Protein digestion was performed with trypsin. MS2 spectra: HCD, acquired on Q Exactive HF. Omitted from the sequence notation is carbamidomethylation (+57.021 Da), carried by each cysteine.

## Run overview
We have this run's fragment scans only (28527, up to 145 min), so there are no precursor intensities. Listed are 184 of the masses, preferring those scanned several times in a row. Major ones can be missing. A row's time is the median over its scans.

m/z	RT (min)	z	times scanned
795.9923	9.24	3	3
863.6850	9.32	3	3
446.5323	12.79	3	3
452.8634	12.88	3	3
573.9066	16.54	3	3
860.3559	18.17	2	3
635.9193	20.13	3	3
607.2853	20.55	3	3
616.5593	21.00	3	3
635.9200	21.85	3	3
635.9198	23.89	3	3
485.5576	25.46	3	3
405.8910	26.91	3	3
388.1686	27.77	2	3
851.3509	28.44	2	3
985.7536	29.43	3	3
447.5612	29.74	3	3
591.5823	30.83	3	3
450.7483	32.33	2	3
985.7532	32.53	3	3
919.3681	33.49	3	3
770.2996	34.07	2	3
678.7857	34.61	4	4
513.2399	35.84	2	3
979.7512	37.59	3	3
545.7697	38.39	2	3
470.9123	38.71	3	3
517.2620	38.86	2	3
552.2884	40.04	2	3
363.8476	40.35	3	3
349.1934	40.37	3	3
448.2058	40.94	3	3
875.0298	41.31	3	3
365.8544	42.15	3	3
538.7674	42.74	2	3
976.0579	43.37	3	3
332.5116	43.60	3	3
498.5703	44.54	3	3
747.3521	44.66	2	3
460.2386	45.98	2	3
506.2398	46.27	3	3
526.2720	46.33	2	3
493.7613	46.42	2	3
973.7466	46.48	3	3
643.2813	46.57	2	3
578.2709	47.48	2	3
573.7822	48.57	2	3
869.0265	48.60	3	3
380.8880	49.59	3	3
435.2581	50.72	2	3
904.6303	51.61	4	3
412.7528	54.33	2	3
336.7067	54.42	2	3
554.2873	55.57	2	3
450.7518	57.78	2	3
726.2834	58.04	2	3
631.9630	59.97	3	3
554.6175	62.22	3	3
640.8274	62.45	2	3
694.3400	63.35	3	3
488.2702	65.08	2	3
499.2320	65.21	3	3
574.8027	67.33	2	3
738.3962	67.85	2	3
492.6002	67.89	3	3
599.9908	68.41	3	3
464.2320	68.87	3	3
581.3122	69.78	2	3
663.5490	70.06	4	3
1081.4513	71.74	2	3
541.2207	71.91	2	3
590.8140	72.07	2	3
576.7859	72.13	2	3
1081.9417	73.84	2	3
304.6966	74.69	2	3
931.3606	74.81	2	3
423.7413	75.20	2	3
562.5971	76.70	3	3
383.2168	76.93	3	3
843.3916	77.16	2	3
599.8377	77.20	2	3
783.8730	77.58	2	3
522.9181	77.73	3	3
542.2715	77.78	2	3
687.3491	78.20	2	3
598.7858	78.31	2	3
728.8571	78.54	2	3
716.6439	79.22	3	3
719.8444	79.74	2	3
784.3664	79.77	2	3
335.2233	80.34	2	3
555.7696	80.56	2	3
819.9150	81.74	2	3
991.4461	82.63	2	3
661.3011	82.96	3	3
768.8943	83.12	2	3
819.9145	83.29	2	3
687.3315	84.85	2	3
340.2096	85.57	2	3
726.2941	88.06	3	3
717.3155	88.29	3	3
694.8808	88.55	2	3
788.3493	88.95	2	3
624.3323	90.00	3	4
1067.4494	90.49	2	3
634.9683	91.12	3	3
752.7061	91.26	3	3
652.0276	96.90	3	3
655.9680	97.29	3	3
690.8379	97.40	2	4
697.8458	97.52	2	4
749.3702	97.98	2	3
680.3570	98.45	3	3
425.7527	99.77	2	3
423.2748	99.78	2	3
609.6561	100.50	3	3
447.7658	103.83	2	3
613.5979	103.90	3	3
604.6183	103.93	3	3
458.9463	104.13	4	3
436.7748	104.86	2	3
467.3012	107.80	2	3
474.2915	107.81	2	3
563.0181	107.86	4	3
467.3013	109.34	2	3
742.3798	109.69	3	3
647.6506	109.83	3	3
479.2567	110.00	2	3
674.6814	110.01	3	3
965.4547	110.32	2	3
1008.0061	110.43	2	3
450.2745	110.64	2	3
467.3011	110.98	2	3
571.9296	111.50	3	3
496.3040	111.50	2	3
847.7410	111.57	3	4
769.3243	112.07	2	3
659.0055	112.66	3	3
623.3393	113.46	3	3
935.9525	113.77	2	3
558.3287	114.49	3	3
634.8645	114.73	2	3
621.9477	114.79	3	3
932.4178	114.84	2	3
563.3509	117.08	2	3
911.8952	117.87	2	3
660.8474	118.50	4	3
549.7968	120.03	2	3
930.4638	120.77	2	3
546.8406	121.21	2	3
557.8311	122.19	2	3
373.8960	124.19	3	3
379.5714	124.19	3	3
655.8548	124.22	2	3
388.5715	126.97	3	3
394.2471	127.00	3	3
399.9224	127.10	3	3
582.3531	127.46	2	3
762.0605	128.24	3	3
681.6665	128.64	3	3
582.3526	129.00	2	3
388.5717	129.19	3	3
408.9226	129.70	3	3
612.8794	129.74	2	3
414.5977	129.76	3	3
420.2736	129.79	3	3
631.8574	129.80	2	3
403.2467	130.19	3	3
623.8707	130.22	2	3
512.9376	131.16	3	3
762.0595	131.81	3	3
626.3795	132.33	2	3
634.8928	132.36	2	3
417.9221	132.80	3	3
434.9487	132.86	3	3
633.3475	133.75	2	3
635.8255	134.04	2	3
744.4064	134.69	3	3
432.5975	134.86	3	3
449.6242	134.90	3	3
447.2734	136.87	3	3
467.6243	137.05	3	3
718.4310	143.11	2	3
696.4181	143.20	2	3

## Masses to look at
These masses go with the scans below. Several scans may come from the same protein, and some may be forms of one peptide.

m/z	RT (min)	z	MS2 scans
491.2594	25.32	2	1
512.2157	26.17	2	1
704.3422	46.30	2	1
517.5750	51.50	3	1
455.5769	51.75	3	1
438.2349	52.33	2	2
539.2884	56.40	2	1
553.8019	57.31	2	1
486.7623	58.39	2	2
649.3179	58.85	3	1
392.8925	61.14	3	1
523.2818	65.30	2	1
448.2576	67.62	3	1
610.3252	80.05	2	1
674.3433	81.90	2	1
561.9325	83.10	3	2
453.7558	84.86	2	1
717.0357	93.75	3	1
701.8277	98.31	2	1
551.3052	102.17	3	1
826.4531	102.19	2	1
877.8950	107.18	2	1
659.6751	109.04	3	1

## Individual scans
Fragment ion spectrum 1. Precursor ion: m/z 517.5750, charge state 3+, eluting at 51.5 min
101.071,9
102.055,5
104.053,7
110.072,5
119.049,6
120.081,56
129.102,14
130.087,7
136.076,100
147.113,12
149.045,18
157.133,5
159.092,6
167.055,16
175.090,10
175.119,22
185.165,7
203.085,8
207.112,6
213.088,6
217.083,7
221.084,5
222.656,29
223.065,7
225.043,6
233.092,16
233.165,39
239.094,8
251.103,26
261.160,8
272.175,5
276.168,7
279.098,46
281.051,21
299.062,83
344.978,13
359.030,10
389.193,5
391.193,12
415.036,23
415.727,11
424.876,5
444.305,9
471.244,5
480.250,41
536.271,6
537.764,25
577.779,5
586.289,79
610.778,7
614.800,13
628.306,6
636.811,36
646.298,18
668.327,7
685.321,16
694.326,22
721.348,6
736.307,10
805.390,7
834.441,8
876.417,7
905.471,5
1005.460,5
Fragment matches:
175.12	y(1) +R
444.31	y(3) +VR[+14.0157]
222.66	y(3)++
415.73	y(7)++
480.25	y(8)++ +E
537.76	y(9)++ +D
586.29	y(10)++ +P
391.19	y(10)+++
636.81	y(11)++ +T
424.88	y(11)+++
694.33	y(12)++ +D
279.10	b(2) +YD
471.24	y(8)-H2O++
577.78	y(10)-NH3++
628.31	y(11)-NH3++
685.32	y(12)-H2O++
251.10	a(2)
213.09	PD internal
217.08	DT internal
102.06	immonium E
136.08	immonium Y
Best candidate: YDTPDEAEADVR[+14.0157]R
ID confidence: 85%

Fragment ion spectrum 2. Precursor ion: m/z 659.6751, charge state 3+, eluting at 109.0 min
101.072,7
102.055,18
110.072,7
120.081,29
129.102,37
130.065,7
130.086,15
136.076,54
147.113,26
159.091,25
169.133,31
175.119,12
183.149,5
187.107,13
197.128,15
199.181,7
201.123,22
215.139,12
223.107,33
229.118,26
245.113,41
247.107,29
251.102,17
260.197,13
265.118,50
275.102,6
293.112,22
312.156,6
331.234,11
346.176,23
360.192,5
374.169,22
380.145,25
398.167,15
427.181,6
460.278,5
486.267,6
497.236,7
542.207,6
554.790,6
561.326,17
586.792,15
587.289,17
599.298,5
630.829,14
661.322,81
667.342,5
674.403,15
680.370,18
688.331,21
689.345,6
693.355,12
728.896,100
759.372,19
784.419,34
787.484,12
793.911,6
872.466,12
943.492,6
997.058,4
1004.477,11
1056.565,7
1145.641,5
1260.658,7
Fragment matches:
147.11	y(1) +K
260.20	y(2) +I
331.23	y(3) +A
460.28	y(4) +E
561.33	y(5) +T
674.40	y(6) +L
787.48	y(7) +L
1145.64	y(10) +DDK
1260.66	y(11) +D
630.83	y(11)++
680.37	y(12)++ +V
728.90	y(13)++ +P
293.11	b(2) +EY
759.37	b(13)++
129.10	y(1)-H2O
130.09	y(1)-NH3
784.42	y(14)-H2O++
275.10	b(2)-H2O
374.17	b(3)-H2O
102.06	a(1)
265.12	a(2)
169.13	PV-CO internal
197.13	PV internal
201.12	VE-CO internal
215.14	LT internal
229.12	VE internal
312.16	PVD internal
427.18	PVDD internal
542.21	PVDDD internal
136.08	immonium Y
Best candidate: EYVEPVDDDKLLTEAIK
ID confidence: 99%

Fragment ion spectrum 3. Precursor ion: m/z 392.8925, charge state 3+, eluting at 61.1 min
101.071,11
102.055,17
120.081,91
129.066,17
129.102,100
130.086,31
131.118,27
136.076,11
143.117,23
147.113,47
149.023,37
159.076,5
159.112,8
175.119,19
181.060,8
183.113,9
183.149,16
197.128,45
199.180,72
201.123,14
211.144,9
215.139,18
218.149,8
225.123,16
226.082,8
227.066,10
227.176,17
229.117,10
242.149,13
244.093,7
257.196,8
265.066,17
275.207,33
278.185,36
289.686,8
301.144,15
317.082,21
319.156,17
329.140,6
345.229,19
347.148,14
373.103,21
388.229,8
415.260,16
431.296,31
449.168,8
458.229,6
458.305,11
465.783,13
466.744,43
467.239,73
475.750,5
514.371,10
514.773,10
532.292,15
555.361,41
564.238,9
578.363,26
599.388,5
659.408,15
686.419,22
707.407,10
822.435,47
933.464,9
Fragment matches:
147.11	y(1) +K
275.21	y(2) +K
431.30	y(4) +GV
578.36	y(5) +F
289.69	y(5)++
707.41	y(6) +E
822.44	y(7) +D
475.75	y(8)++ +Q
532.29	y(9)++ +L
227.18	b(2) +IL
129.10	y(1)-H2O
130.09	y(1)-NH3
257.20	y(2)-H2O
933.46	y(8)-NH3
466.74	y(8)-H2O++
467.24	y(8)-NH3++
199.18	a(2)
242.15	LQ internal
244.09	QD internal
449.17	DEFG internal
101.07	immonium Q
102.06	immonium E
120.08	immonium F
Best candidate: ILQDEFGVKK
ID confidence: 99%

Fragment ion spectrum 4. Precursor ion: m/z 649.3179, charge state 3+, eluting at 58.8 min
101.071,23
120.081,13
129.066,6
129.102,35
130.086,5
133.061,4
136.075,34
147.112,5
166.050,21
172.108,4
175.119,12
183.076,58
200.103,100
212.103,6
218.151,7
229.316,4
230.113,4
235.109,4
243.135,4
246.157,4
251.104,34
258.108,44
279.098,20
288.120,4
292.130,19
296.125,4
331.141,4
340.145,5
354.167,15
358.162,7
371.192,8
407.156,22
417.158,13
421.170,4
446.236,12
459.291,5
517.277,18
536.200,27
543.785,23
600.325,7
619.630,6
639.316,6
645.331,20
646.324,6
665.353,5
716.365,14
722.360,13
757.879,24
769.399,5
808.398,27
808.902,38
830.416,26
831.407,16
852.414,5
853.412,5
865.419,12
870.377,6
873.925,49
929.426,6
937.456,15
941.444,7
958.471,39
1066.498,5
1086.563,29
Fragment matches:
175.12	y(1) +R
246.16	y(2) +A
446.24	y(4) +EA
517.28	y(5) +A
645.33	y(6) +Q
716.37	y(7) +A
830.42	y(8) +N
958.47	y(9) +Q
1086.56	y(10) +K
543.79	y(10)++
600.33	y(11)++ +I
722.36	y(13)++ +DE
757.88	y(14)++ +A
808.40	y(15)++ +T
873.93	y(16)++ +M
200.10	b(2) +AQ
331.14	b(3) +M
941.44	y(9)-NH3
865.42	y(16)-NH3++
929.43	y(17)-NH3++
183.08	b(2)-NH3
172.11	a(2)
243.14	EI internal
288.12	TAD internal
358.16	DEI internal
417.16	TADE internal
101.07	immonium Q
808.90	y(15)++ isotope
Best candidate: AQMTADEIKQNAQAEAAR
ID confidence: 99%

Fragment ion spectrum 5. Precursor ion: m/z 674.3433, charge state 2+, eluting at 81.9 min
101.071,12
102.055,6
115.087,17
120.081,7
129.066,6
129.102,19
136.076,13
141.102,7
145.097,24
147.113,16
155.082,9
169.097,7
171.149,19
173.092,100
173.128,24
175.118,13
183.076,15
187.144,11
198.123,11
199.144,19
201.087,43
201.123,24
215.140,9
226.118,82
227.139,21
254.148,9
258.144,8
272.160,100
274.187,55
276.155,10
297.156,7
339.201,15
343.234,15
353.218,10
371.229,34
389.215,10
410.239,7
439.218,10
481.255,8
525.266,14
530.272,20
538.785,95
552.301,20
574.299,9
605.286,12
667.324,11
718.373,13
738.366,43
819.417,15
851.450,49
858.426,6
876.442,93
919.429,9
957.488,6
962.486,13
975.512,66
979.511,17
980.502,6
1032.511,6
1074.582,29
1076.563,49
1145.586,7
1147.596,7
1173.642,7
Fragment matches:
147.11	y(1) +K
276.16	y(2) +E
439.22	y(3) +Y
552.30	y(4) +L
667.32	y(5) +D
738.37	y(6) +A
851.45	y(7) +I
979.51	y(8) +Q
1076.56	y(9) +P
538.79	y(9)++
1147.60	y(10) +A
574.30	y(10)++
201.09	b(2) +EA
129.10	y(1)-H2O
258.14	y(2)-H2O
962.49	y(8)-NH3
481.26	y(8)-H2O++
530.27	y(9)-NH3++
183.08	b(2)-H2O
102.06	a(1)
173.09	a(2)
297.16	APQ internal
339.20	PQI internal
410.24	APQI internal
525.27	PQIAD internal
101.07	immonium Q
136.08	immonium Y
Best candidate: EAAPQIADLYEK
ID confidence: 99%
Probably co-isolated: TAVVVGTITDDVR (2+, m/z 673.37): y(1) 175.12, b(3) 272.16, y(2) 274.19, b(4) 371.23, y(3) 389.22, y(5) 605.29, y(6) 718.37, y(7) 819.42, y(8) 876.44, y(9) 975.51, y(10) 1074.58, y(11) 1173.64

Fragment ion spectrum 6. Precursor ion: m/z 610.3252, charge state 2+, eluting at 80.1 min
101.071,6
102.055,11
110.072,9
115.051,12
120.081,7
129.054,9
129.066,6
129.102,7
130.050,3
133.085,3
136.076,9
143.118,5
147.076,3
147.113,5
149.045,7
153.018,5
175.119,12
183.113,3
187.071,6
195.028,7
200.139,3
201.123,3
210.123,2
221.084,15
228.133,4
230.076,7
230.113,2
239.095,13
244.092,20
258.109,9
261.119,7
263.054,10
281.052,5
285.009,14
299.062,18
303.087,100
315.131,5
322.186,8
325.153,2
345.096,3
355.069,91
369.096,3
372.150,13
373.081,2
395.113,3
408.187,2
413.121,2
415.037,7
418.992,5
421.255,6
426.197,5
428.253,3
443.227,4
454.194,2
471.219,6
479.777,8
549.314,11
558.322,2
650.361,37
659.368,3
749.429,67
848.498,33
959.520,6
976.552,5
Fragment matches:
175.12	y(1) +R
322.19	y(2) +F
421.26	y(3) +V
549.31	y(4) +Q
650.36	y(5) +T
749.43	y(6) +V
848.50	y(7) +V
976.55	y(8) +Q
115.05	b(2) +GG
244.09	b(3) +E
372.15	b(4) +Q
471.22	b(5) +V
479.78	y(8)-H2O++
454.19	b(5)-NH3
443.23	a(5)
315.13	GEQ internal
428.25	QVVT internal
101.07	immonium Q
102.06	immonium E
120.08	immonium F
Best candidate: GGEQVVTQVFR
ID confidence: 99%

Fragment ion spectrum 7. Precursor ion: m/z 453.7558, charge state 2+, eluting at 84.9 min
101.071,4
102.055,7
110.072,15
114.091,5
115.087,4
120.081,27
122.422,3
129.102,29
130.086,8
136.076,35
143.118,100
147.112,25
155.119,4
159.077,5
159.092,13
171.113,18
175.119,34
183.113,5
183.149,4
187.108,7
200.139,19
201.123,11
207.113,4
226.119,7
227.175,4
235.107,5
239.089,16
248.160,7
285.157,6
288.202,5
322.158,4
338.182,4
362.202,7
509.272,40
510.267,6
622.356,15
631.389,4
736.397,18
Fragment matches:
147.11	y(1) +K
248.16	y(2) +T
362.20	y(3) +N
509.27	y(4) +F
622.36	y(5) +I
736.40	y(6) +N
171.11	b(2) +GL
285.16	b(3) +N
129.10	y(1)-H2O
130.09	y(1)-NH3
143.12	a(2)
120.08	immonium F
Best candidate: GLNIFNTK
ID confidence: 99%

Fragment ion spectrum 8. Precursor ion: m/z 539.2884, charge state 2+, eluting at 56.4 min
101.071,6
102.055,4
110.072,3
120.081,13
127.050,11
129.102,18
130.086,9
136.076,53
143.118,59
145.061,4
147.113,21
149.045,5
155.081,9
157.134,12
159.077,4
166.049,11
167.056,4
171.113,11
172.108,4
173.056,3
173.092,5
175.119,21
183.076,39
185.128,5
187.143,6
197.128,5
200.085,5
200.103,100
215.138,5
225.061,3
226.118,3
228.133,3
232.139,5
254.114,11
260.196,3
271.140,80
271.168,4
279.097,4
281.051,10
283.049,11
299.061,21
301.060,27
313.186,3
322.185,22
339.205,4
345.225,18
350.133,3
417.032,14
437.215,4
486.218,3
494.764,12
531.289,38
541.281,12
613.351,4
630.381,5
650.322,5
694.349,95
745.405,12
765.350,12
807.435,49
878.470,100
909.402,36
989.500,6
Fragment matches:
175.12	y(1) +R
232.14	y(2) +G
345.23	y(3) +I
531.29	y(5) +GE
694.35	y(6) +Y
807.44	y(7) +I
878.47	y(8) +A
200.10	b(2) +AQ
271.14	b(3) +A
989.50	y(9)-NH3
494.76	y(9)-H2O++
183.08	b(2)-NH3
254.11	b(3)-NH3
172.11	a(2)
143.12	IG-CO internal
157.13	AI-CO internal
171.11	IG internal
185.13	AI internal
313.19	QAI internal
350.13	YGE internal
101.07	immonium Q
102.06	immonium E
136.08	immonium Y
Best candidate: AQAIYGEIGR
ID confidence: 99%

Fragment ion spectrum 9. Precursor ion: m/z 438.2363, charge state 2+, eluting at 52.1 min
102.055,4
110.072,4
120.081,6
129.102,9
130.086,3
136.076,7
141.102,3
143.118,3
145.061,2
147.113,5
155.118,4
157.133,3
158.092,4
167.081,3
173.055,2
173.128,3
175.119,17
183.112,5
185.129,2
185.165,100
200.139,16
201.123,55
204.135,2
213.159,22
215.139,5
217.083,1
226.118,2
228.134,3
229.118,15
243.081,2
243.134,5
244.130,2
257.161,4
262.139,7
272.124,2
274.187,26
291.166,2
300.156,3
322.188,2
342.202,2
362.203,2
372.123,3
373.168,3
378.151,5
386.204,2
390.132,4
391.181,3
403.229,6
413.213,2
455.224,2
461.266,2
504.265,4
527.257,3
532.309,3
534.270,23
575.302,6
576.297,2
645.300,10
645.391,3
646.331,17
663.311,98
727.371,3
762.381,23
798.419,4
Fragment matches:
175.12	y(1) +R
274.19	y(2) +V
403.23	y(3) +E
534.27	y(4) +M
663.31	y(5) +E
762.38	y(6) +V
213.16	b(2) +LV
342.20	b(3) +E
158.09	y(1)-NH3
257.16	y(2)-NH3
386.20	y(3)-NH3
645.30	y(5)-H2O
185.17	a(2)
201.12	VE-CO internal
229.12	VE internal
372.12	EME-H2O internal
390.13	EME internal
102.06	immonium E
Best candidate: LVEMEVR
ID confidence: 99%

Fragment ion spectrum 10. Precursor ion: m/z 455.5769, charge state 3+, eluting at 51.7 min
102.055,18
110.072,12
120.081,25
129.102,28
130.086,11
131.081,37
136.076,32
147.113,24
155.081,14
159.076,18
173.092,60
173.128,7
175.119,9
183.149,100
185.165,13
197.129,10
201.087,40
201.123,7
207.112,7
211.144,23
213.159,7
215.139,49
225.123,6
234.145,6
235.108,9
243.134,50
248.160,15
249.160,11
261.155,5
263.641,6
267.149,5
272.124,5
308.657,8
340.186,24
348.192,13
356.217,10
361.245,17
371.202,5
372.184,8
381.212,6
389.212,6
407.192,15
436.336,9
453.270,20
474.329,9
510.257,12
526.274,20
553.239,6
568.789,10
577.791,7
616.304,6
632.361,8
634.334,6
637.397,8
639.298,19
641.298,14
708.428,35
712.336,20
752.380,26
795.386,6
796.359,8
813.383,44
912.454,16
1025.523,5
Fragment matches:
147.11	y(1) +K
261.16	y(2) +N
131.08	y(2)++
389.21	y(3) +Q
526.27	y(4) +H
263.64	y(4)++
641.30	y(5) +D
712.34	y(6) +A
813.38	y(7) +T
407.19	y(7)++
912.45	y(8) +V
577.79	y(10)++ +EL
634.33	y(11)++ +I
211.14	b(2) +PI
340.19	b(3) +E
453.27	b(4) +L
129.10	y(1)-H2O
130.09	y(1)-NH3
371.20	y(3)-H2O
372.18	y(3)-NH3
796.36	y(7)-NH3
568.79	y(10)-H2O++
183.15	a(2)
155.08	TA-H2O internal
173.09	TA internal
173.13	VT-CO internal
185.17	LV-CO internal
201.12	VT internal
213.16	LV internal
215.14	IE-CO internal
225.12	IE-H2O internal
243.13	IE internal
356.22	IEL internal
102.06	immonium E
110.07	immonium H
Best candidate: PIELVTADHQNK
ID confidence: 99%

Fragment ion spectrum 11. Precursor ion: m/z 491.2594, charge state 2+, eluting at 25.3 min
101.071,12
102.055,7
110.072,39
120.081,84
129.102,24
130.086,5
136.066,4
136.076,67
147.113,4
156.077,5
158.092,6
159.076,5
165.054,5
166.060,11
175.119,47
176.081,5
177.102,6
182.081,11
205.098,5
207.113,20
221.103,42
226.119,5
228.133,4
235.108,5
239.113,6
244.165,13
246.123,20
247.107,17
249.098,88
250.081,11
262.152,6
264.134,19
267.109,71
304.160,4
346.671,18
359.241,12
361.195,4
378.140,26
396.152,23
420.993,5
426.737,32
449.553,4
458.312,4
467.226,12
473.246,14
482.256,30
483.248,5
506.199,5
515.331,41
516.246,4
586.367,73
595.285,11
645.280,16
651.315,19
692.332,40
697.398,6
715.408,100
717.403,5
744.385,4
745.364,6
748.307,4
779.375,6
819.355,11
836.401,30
Fragment matches:
175.12	y(1) +R
359.24	y(3) +AL
458.31	y(4) +V
515.33	y(5) +G
586.37	y(6) +A
715.41	y(7) +E
426.74	y(8)++ +H
267.11	b(2) +EH
396.15	b(3) +E
158.09	y(1)-NH3
697.40	y(7)-H2O
249.10	b(2)-H2O
378.14	b(3)-H2O
506.20	b(5)-H2O
102.06	a(1)
239.11	a(2)
482.26	p-H2O++
228.13	AGV internal
110.07	immonium H
Best candidate: EHEAGVALR
ID confidence: 99%

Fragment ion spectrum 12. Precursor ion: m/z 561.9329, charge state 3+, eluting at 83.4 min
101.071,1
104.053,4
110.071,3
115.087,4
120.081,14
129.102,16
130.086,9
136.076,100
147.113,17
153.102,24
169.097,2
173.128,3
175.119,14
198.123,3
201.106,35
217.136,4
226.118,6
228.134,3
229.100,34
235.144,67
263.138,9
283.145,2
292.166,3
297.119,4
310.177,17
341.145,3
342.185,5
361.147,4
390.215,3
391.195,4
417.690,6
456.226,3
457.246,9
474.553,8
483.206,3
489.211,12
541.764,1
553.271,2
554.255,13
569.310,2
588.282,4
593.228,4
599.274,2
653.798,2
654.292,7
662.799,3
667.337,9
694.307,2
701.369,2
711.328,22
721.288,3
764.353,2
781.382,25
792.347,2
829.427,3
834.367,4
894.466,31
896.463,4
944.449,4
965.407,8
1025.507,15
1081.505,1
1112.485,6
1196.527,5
Fragment matches:
147.11	y(1) +K
310.18	y(2) +Y
457.25	y(3) +F
588.28	y(4) +M
701.37	y(5) +L
829.43	y(6) +Q
944.45	y(7) +D
1081.51	y(8) +H
1196.53	y(9) +D
662.80	y(10)++ +Q
711.33	y(11)++ +P
474.55	y(11)+++
263.14	b(2) +YV
129.10	y(1)-H2O
130.09	y(1)-NH3
292.17	y(2)-H2O
653.80	y(10)-H2O++
654.29	y(10)-NH3++
342.19	b(3)-H2O
965.41	b(8)-H2O
483.21	b(8)-H2O++
235.14	a(2)
198.12	PQ-CO internal
226.12	PQ internal
341.15	PQD internal
593.23	PQDHD internal
721.29	PQDHDQ internal
101.07	immonium Q
104.05	immonium M
110.07	immonium H
120.08	immonium F
136.08	immonium Y
Best candidate: YVPQDHDQLMFYK
ID confidence: 99%

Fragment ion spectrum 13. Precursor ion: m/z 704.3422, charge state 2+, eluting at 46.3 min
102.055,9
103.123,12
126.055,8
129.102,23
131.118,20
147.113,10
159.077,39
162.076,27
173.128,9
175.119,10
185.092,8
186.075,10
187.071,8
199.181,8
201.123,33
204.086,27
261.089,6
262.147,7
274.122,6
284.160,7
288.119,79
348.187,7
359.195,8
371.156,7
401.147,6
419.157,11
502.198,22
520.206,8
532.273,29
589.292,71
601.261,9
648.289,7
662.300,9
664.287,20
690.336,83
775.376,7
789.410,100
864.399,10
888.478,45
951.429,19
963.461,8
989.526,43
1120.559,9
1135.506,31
Fragment matches:
147.11	y(1) +K
348.19	y(4) +GSG
532.27	y(6) +PS
589.29	y(7) +G
690.34	y(8) +T
789.41	y(9) +V
888.48	y(10) +V
989.53	y(11) +T
1120.56	y(12) +M
159.08	b(2) +TG
288.12	b(3) +E
419.16	b(4) +M
520.21	b(5) +T
129.10	y(1)-H2O
401.15	b(4)-H2O
502.20	b(5)-H2O
601.26	b(6)-H2O
173.13	TV-CO internal
185.09	PS internal
187.07	GE internal
201.12	TV internal
261.09	EM internal
102.06	immonium E
Best candidate: TGEMTVVTGPSGSGK
ID confidence: 99%

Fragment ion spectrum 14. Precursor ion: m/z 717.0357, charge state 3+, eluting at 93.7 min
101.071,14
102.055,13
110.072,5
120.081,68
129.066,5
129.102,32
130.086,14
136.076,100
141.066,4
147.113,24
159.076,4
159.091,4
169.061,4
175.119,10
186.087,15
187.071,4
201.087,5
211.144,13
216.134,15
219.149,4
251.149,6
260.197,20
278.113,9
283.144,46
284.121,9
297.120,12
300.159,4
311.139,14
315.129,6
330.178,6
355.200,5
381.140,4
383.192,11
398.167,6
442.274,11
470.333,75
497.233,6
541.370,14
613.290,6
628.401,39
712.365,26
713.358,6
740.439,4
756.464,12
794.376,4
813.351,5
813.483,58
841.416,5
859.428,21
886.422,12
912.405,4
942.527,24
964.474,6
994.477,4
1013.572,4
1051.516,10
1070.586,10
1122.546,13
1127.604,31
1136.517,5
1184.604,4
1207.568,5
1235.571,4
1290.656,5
Fragment matches: none made
Best candidate: no confident match

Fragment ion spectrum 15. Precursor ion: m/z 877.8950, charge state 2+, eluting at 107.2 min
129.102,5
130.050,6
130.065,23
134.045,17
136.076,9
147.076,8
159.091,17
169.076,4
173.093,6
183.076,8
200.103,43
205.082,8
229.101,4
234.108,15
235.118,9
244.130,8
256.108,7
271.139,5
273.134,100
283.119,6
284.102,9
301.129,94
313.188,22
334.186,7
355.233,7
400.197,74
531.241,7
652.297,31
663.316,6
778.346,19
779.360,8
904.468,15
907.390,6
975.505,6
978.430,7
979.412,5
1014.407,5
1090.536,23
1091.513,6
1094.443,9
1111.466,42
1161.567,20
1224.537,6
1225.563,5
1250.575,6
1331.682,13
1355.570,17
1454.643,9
Fragment matches:
134.05	y(1) +D
205.08	y(2) +A
1014.41	y(9)
1111.47	y(10) +P
1224.54	y(11) +I
1355.57	y(12) +M
1454.64	y(13) +V
301.13	b(2) +NW
400.20	b(3) +V
531.24	b(4) +M
1094.44	y(10)-NH3
283.12	b(2)-H2O
284.10	b(2)-NH3
273.13	a(2)
235.12	PH internal
334.19	PHV internal
663.32	PHVTNN internal
159.09	immonium W
Best candidate: NWVMIPHVTNNDEAD
ID confidence: 99%

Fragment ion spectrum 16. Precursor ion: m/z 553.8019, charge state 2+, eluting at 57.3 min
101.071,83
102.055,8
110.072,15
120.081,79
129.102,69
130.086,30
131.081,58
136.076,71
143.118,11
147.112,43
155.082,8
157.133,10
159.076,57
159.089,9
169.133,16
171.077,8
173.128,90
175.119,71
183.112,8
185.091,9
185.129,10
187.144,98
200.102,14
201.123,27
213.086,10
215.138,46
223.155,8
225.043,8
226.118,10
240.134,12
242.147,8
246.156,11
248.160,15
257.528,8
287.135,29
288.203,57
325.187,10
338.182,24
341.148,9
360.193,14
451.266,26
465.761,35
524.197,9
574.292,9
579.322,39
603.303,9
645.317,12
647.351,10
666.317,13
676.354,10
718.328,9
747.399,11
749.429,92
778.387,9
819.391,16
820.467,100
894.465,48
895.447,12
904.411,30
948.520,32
Fragment matches:
175.12	y(1) +R
338.18	y(2) +Y
451.27	y(3) +I
579.32	y(4) +Q
749.43	y(6) +GL
820.47	y(7) +A
948.52	y(8) +Q
159.08	b(2) +SA
287.14	b(3) +Q
341.15	b(4)-NH3
131.08	a(2)
242.15	AGL internal
101.07	immonium Q
136.08	immonium Y
Best candidate: SAQAGLQIYR
ID confidence: 99%

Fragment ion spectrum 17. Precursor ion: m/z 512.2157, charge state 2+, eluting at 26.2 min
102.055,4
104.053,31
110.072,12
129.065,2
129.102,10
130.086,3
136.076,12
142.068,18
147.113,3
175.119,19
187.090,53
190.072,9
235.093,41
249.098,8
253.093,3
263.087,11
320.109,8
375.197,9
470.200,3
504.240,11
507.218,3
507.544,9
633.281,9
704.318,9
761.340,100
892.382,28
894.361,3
Fragment matches: none made
Best candidate: unassigned

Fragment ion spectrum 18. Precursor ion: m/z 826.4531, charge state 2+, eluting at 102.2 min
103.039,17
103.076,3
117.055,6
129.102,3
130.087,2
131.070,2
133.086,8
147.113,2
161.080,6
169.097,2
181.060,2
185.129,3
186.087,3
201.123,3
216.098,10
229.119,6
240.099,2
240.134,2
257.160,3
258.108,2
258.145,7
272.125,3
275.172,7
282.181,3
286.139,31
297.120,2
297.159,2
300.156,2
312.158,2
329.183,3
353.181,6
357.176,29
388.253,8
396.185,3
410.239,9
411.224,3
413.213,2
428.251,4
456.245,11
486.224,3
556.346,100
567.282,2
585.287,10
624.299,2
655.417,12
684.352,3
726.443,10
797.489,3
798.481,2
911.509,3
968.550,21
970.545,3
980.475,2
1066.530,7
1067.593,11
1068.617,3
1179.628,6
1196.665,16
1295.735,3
Fragment matches:
147.11	y(1) +K
275.17	y(2) +Q
388.25	y(3) +L
556.35	y(5) +PA
655.42	y(6) +V
726.44	y(7) +A
797.49	y(8) +A
968.55	y(10) +GN
1196.67	y(12) +EV
1295.74	y(13) +V
286.14	b(3) +GDL
357.18	b(4) +A
456.25	b(5) +V
585.29	b(6) +E
684.35	b(7) +V
129.10	y(1)-H2O
130.09	y(1)-NH3
257.16	y(2)-H2O
1179.63	y(12)-NH3
567.28	b(6)-H2O
980.48	b(11)-NH3
258.15	a(3)
329.18	a(4)
428.25	a(5)
169.10	PA internal
185.13	LA internal
186.09	NA internal
201.12	DL-CO internal
229.12	DL internal
282.18	PAL internal
300.16	DLA internal
410.24	PALQ internal
Best candidate: GDLAVEVGNAAVPALQK
ID confidence: 99%

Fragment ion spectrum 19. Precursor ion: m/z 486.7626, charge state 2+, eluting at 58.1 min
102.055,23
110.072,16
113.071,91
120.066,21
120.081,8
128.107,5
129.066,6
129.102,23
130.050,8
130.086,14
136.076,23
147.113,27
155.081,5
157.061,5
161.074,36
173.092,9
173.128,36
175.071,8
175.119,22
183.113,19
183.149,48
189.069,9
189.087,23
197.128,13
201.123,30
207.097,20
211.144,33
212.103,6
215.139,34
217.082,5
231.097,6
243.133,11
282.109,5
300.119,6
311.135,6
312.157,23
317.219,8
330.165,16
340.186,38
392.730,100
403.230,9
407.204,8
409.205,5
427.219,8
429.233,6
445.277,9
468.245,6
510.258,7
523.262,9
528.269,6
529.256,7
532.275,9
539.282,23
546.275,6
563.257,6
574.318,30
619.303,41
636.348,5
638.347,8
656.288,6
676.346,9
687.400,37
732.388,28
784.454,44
Fragment matches:
147.11	y(1) +K
317.22	y(3) +AV
445.28	y(4) +Q
574.32	y(5) +E
687.40	y(6) +L
784.45	y(7) +P
392.73	y(7)++
189.07	b(2) +GM
129.10	y(1)-H2O
130.09	y(1)-NH3
161.07	a(2)
340.19	PLE internal
468.25	PLEQ internal
539.28	PLEQA internal
638.35	PLEQAV internal
102.06	immonium E
Best candidate: GMPLEQAVK
ID confidence: 99%

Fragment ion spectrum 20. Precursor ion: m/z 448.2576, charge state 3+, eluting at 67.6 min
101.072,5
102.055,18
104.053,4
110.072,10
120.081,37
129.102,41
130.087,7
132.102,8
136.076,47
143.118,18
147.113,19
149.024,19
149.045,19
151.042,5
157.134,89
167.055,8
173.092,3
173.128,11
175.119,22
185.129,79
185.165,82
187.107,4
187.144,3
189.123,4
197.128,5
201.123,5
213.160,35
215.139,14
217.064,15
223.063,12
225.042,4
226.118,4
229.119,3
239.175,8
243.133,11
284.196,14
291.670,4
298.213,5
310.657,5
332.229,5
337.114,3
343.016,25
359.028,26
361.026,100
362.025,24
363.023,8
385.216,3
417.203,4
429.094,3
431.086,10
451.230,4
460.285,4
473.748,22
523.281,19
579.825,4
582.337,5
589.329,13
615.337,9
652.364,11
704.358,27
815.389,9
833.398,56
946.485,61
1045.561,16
Fragment matches:
147.11	y(1) +K
332.23	y(3) +GK
460.29	y(4) +Q
589.33	y(5) +E
704.36	y(6) +D
833.40	y(7) +E
417.20	y(7)++
946.49	y(8) +I
473.75	y(8)++
1045.56	y(9) +V
523.28	y(9)++
579.83	y(10)++ +L
615.34	y(11)++ +A
185.13	b(2) +IA
298.21	b(3) +L
129.10	y(1)-H2O
130.09	y(1)-NH3
815.39	y(7)-H2O
157.13	a(2)
284.20	ALV internal
101.07	immonium Q
102.06	immonium E
Best candidate: IALVIEDEQGKK
ID confidence: 99%

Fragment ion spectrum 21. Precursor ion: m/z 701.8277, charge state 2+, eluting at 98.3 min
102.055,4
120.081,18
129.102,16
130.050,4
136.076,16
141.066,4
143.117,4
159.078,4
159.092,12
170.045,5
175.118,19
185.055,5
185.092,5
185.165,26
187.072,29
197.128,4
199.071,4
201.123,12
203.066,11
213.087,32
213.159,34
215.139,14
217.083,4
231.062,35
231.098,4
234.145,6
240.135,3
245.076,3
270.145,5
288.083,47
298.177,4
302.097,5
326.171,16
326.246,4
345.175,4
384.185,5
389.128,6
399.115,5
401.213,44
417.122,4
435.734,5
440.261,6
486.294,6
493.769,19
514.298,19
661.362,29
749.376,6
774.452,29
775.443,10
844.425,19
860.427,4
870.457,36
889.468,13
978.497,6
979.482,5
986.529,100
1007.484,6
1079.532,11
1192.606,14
Fragment matches:
175.12	y(1) +R
401.21	y(3) +PE
514.30	y(4) +L
661.36	y(5) +F
774.45	y(6) +I
889.47	y(7) +D
986.53	y(8) +P
493.77	y(8)++
231.06	b(2) +DD
288.08	b(3) +G
417.12	b(4) +E
384.19	y(3)-NH3
399.12	b(4)-H2O
203.07	a(2)
389.13	a(4)
159.08	GE-CO internal
185.09	PD-CO internal
187.07	GE internal
213.09	PD internal
302.10	DGE internal
326.17	PDI internal
102.06	immonium E
120.08	immonium F
Best candidate: DDGEPDIFLPER
ID confidence: 99%

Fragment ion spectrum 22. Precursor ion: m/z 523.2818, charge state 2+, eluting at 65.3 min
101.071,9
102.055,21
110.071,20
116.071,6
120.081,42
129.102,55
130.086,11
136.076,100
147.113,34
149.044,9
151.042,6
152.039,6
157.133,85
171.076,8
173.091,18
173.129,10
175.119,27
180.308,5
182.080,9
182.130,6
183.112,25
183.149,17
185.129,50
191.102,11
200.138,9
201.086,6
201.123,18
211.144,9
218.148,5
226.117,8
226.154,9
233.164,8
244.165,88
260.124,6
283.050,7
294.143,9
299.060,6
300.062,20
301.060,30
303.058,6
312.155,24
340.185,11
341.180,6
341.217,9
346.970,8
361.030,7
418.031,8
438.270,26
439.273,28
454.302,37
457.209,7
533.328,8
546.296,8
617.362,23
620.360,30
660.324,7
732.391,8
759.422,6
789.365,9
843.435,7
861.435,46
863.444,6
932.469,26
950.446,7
Fragment matches:
147.11	y(1) +K
244.17	y(2) +P
454.30	y(4) +PL
617.36	y(5) +Y
732.39	y(6) +D
861.44	y(7) +E
932.47	y(8) +A
185.13	b(2) +LA
129.10	y(1)-H2O
130.09	y(1)-NH3
226.15	y(2)-H2O
157.13	a(2)
173.09	AE-CO internal
183.15	PL-CO internal
201.09	AE internal
211.14	PL internal
102.06	immonium E
136.08	immonium Y
Best candidate: LAEDYPLPK
ID confidence: 99%

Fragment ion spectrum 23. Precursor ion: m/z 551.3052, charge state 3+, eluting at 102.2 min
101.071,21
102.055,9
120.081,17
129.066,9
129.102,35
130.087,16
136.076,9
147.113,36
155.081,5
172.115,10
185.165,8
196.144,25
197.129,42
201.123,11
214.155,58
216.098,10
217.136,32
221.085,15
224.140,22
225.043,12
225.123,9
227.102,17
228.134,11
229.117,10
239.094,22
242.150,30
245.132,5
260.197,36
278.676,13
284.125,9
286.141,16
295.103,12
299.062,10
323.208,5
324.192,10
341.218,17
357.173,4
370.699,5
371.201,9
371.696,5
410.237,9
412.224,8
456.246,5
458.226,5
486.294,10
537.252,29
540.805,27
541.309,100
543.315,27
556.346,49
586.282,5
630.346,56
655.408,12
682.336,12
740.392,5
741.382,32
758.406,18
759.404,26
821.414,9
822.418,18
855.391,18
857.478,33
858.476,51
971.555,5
Same neutral mass as scan 18, at another charge and at about the same time. Recurring here: scan 18's b(3), b(4), b(5), y(1), y(5) and y(6).
Fragment matches:
147.11	y(1) +K
556.35	y(5)
278.68	y(5)++
655.41	y(6) +V
286.14	b(3) +GDL
357.17	b(4) +A
456.25	b(5) +V
741.38	b(8) +EVG
129.10	y(1)-H2O
130.09	y(1)-NH3
101.07	immonium Q
102.06	immonium E
Best candidate: GDLAVEVGNAAVPALQK
ID confidence: 85%

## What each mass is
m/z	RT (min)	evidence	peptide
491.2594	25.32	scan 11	EHEAGVALR
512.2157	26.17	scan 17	unassigned
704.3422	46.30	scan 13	TGEMTVVTGPSGSGK
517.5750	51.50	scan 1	YDTPDEAEADVR[+14.0157]R
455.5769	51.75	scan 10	PIELVTADHQNK
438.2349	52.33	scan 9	LVEMEVR
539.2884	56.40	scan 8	AQAIYGEIGR
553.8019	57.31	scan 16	SAQAGLQIYR
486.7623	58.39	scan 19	GMPLEQAVK
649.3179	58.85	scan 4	AQMTADEIKQNAQAEAAR
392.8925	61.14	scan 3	ILQDEFGVKK
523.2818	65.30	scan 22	LAEDYPLPK
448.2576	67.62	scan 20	IALVIEDEQGKK
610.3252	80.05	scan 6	GGEQVVTQVFR
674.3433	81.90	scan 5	EAAPQIADLYEK
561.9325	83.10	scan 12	YVPQDHDQLMFYK
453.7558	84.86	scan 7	GLNIFNTK
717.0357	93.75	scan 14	unassigned
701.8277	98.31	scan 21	DDGEPDIFLPER
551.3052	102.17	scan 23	GDLAVEVGNAAVPALQK
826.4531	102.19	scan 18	GDLAVEVGNAAVPALQK
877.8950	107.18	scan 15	NWVMIPHVTNNDEAD
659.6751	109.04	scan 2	EYVEPVDDDKLLTEAIK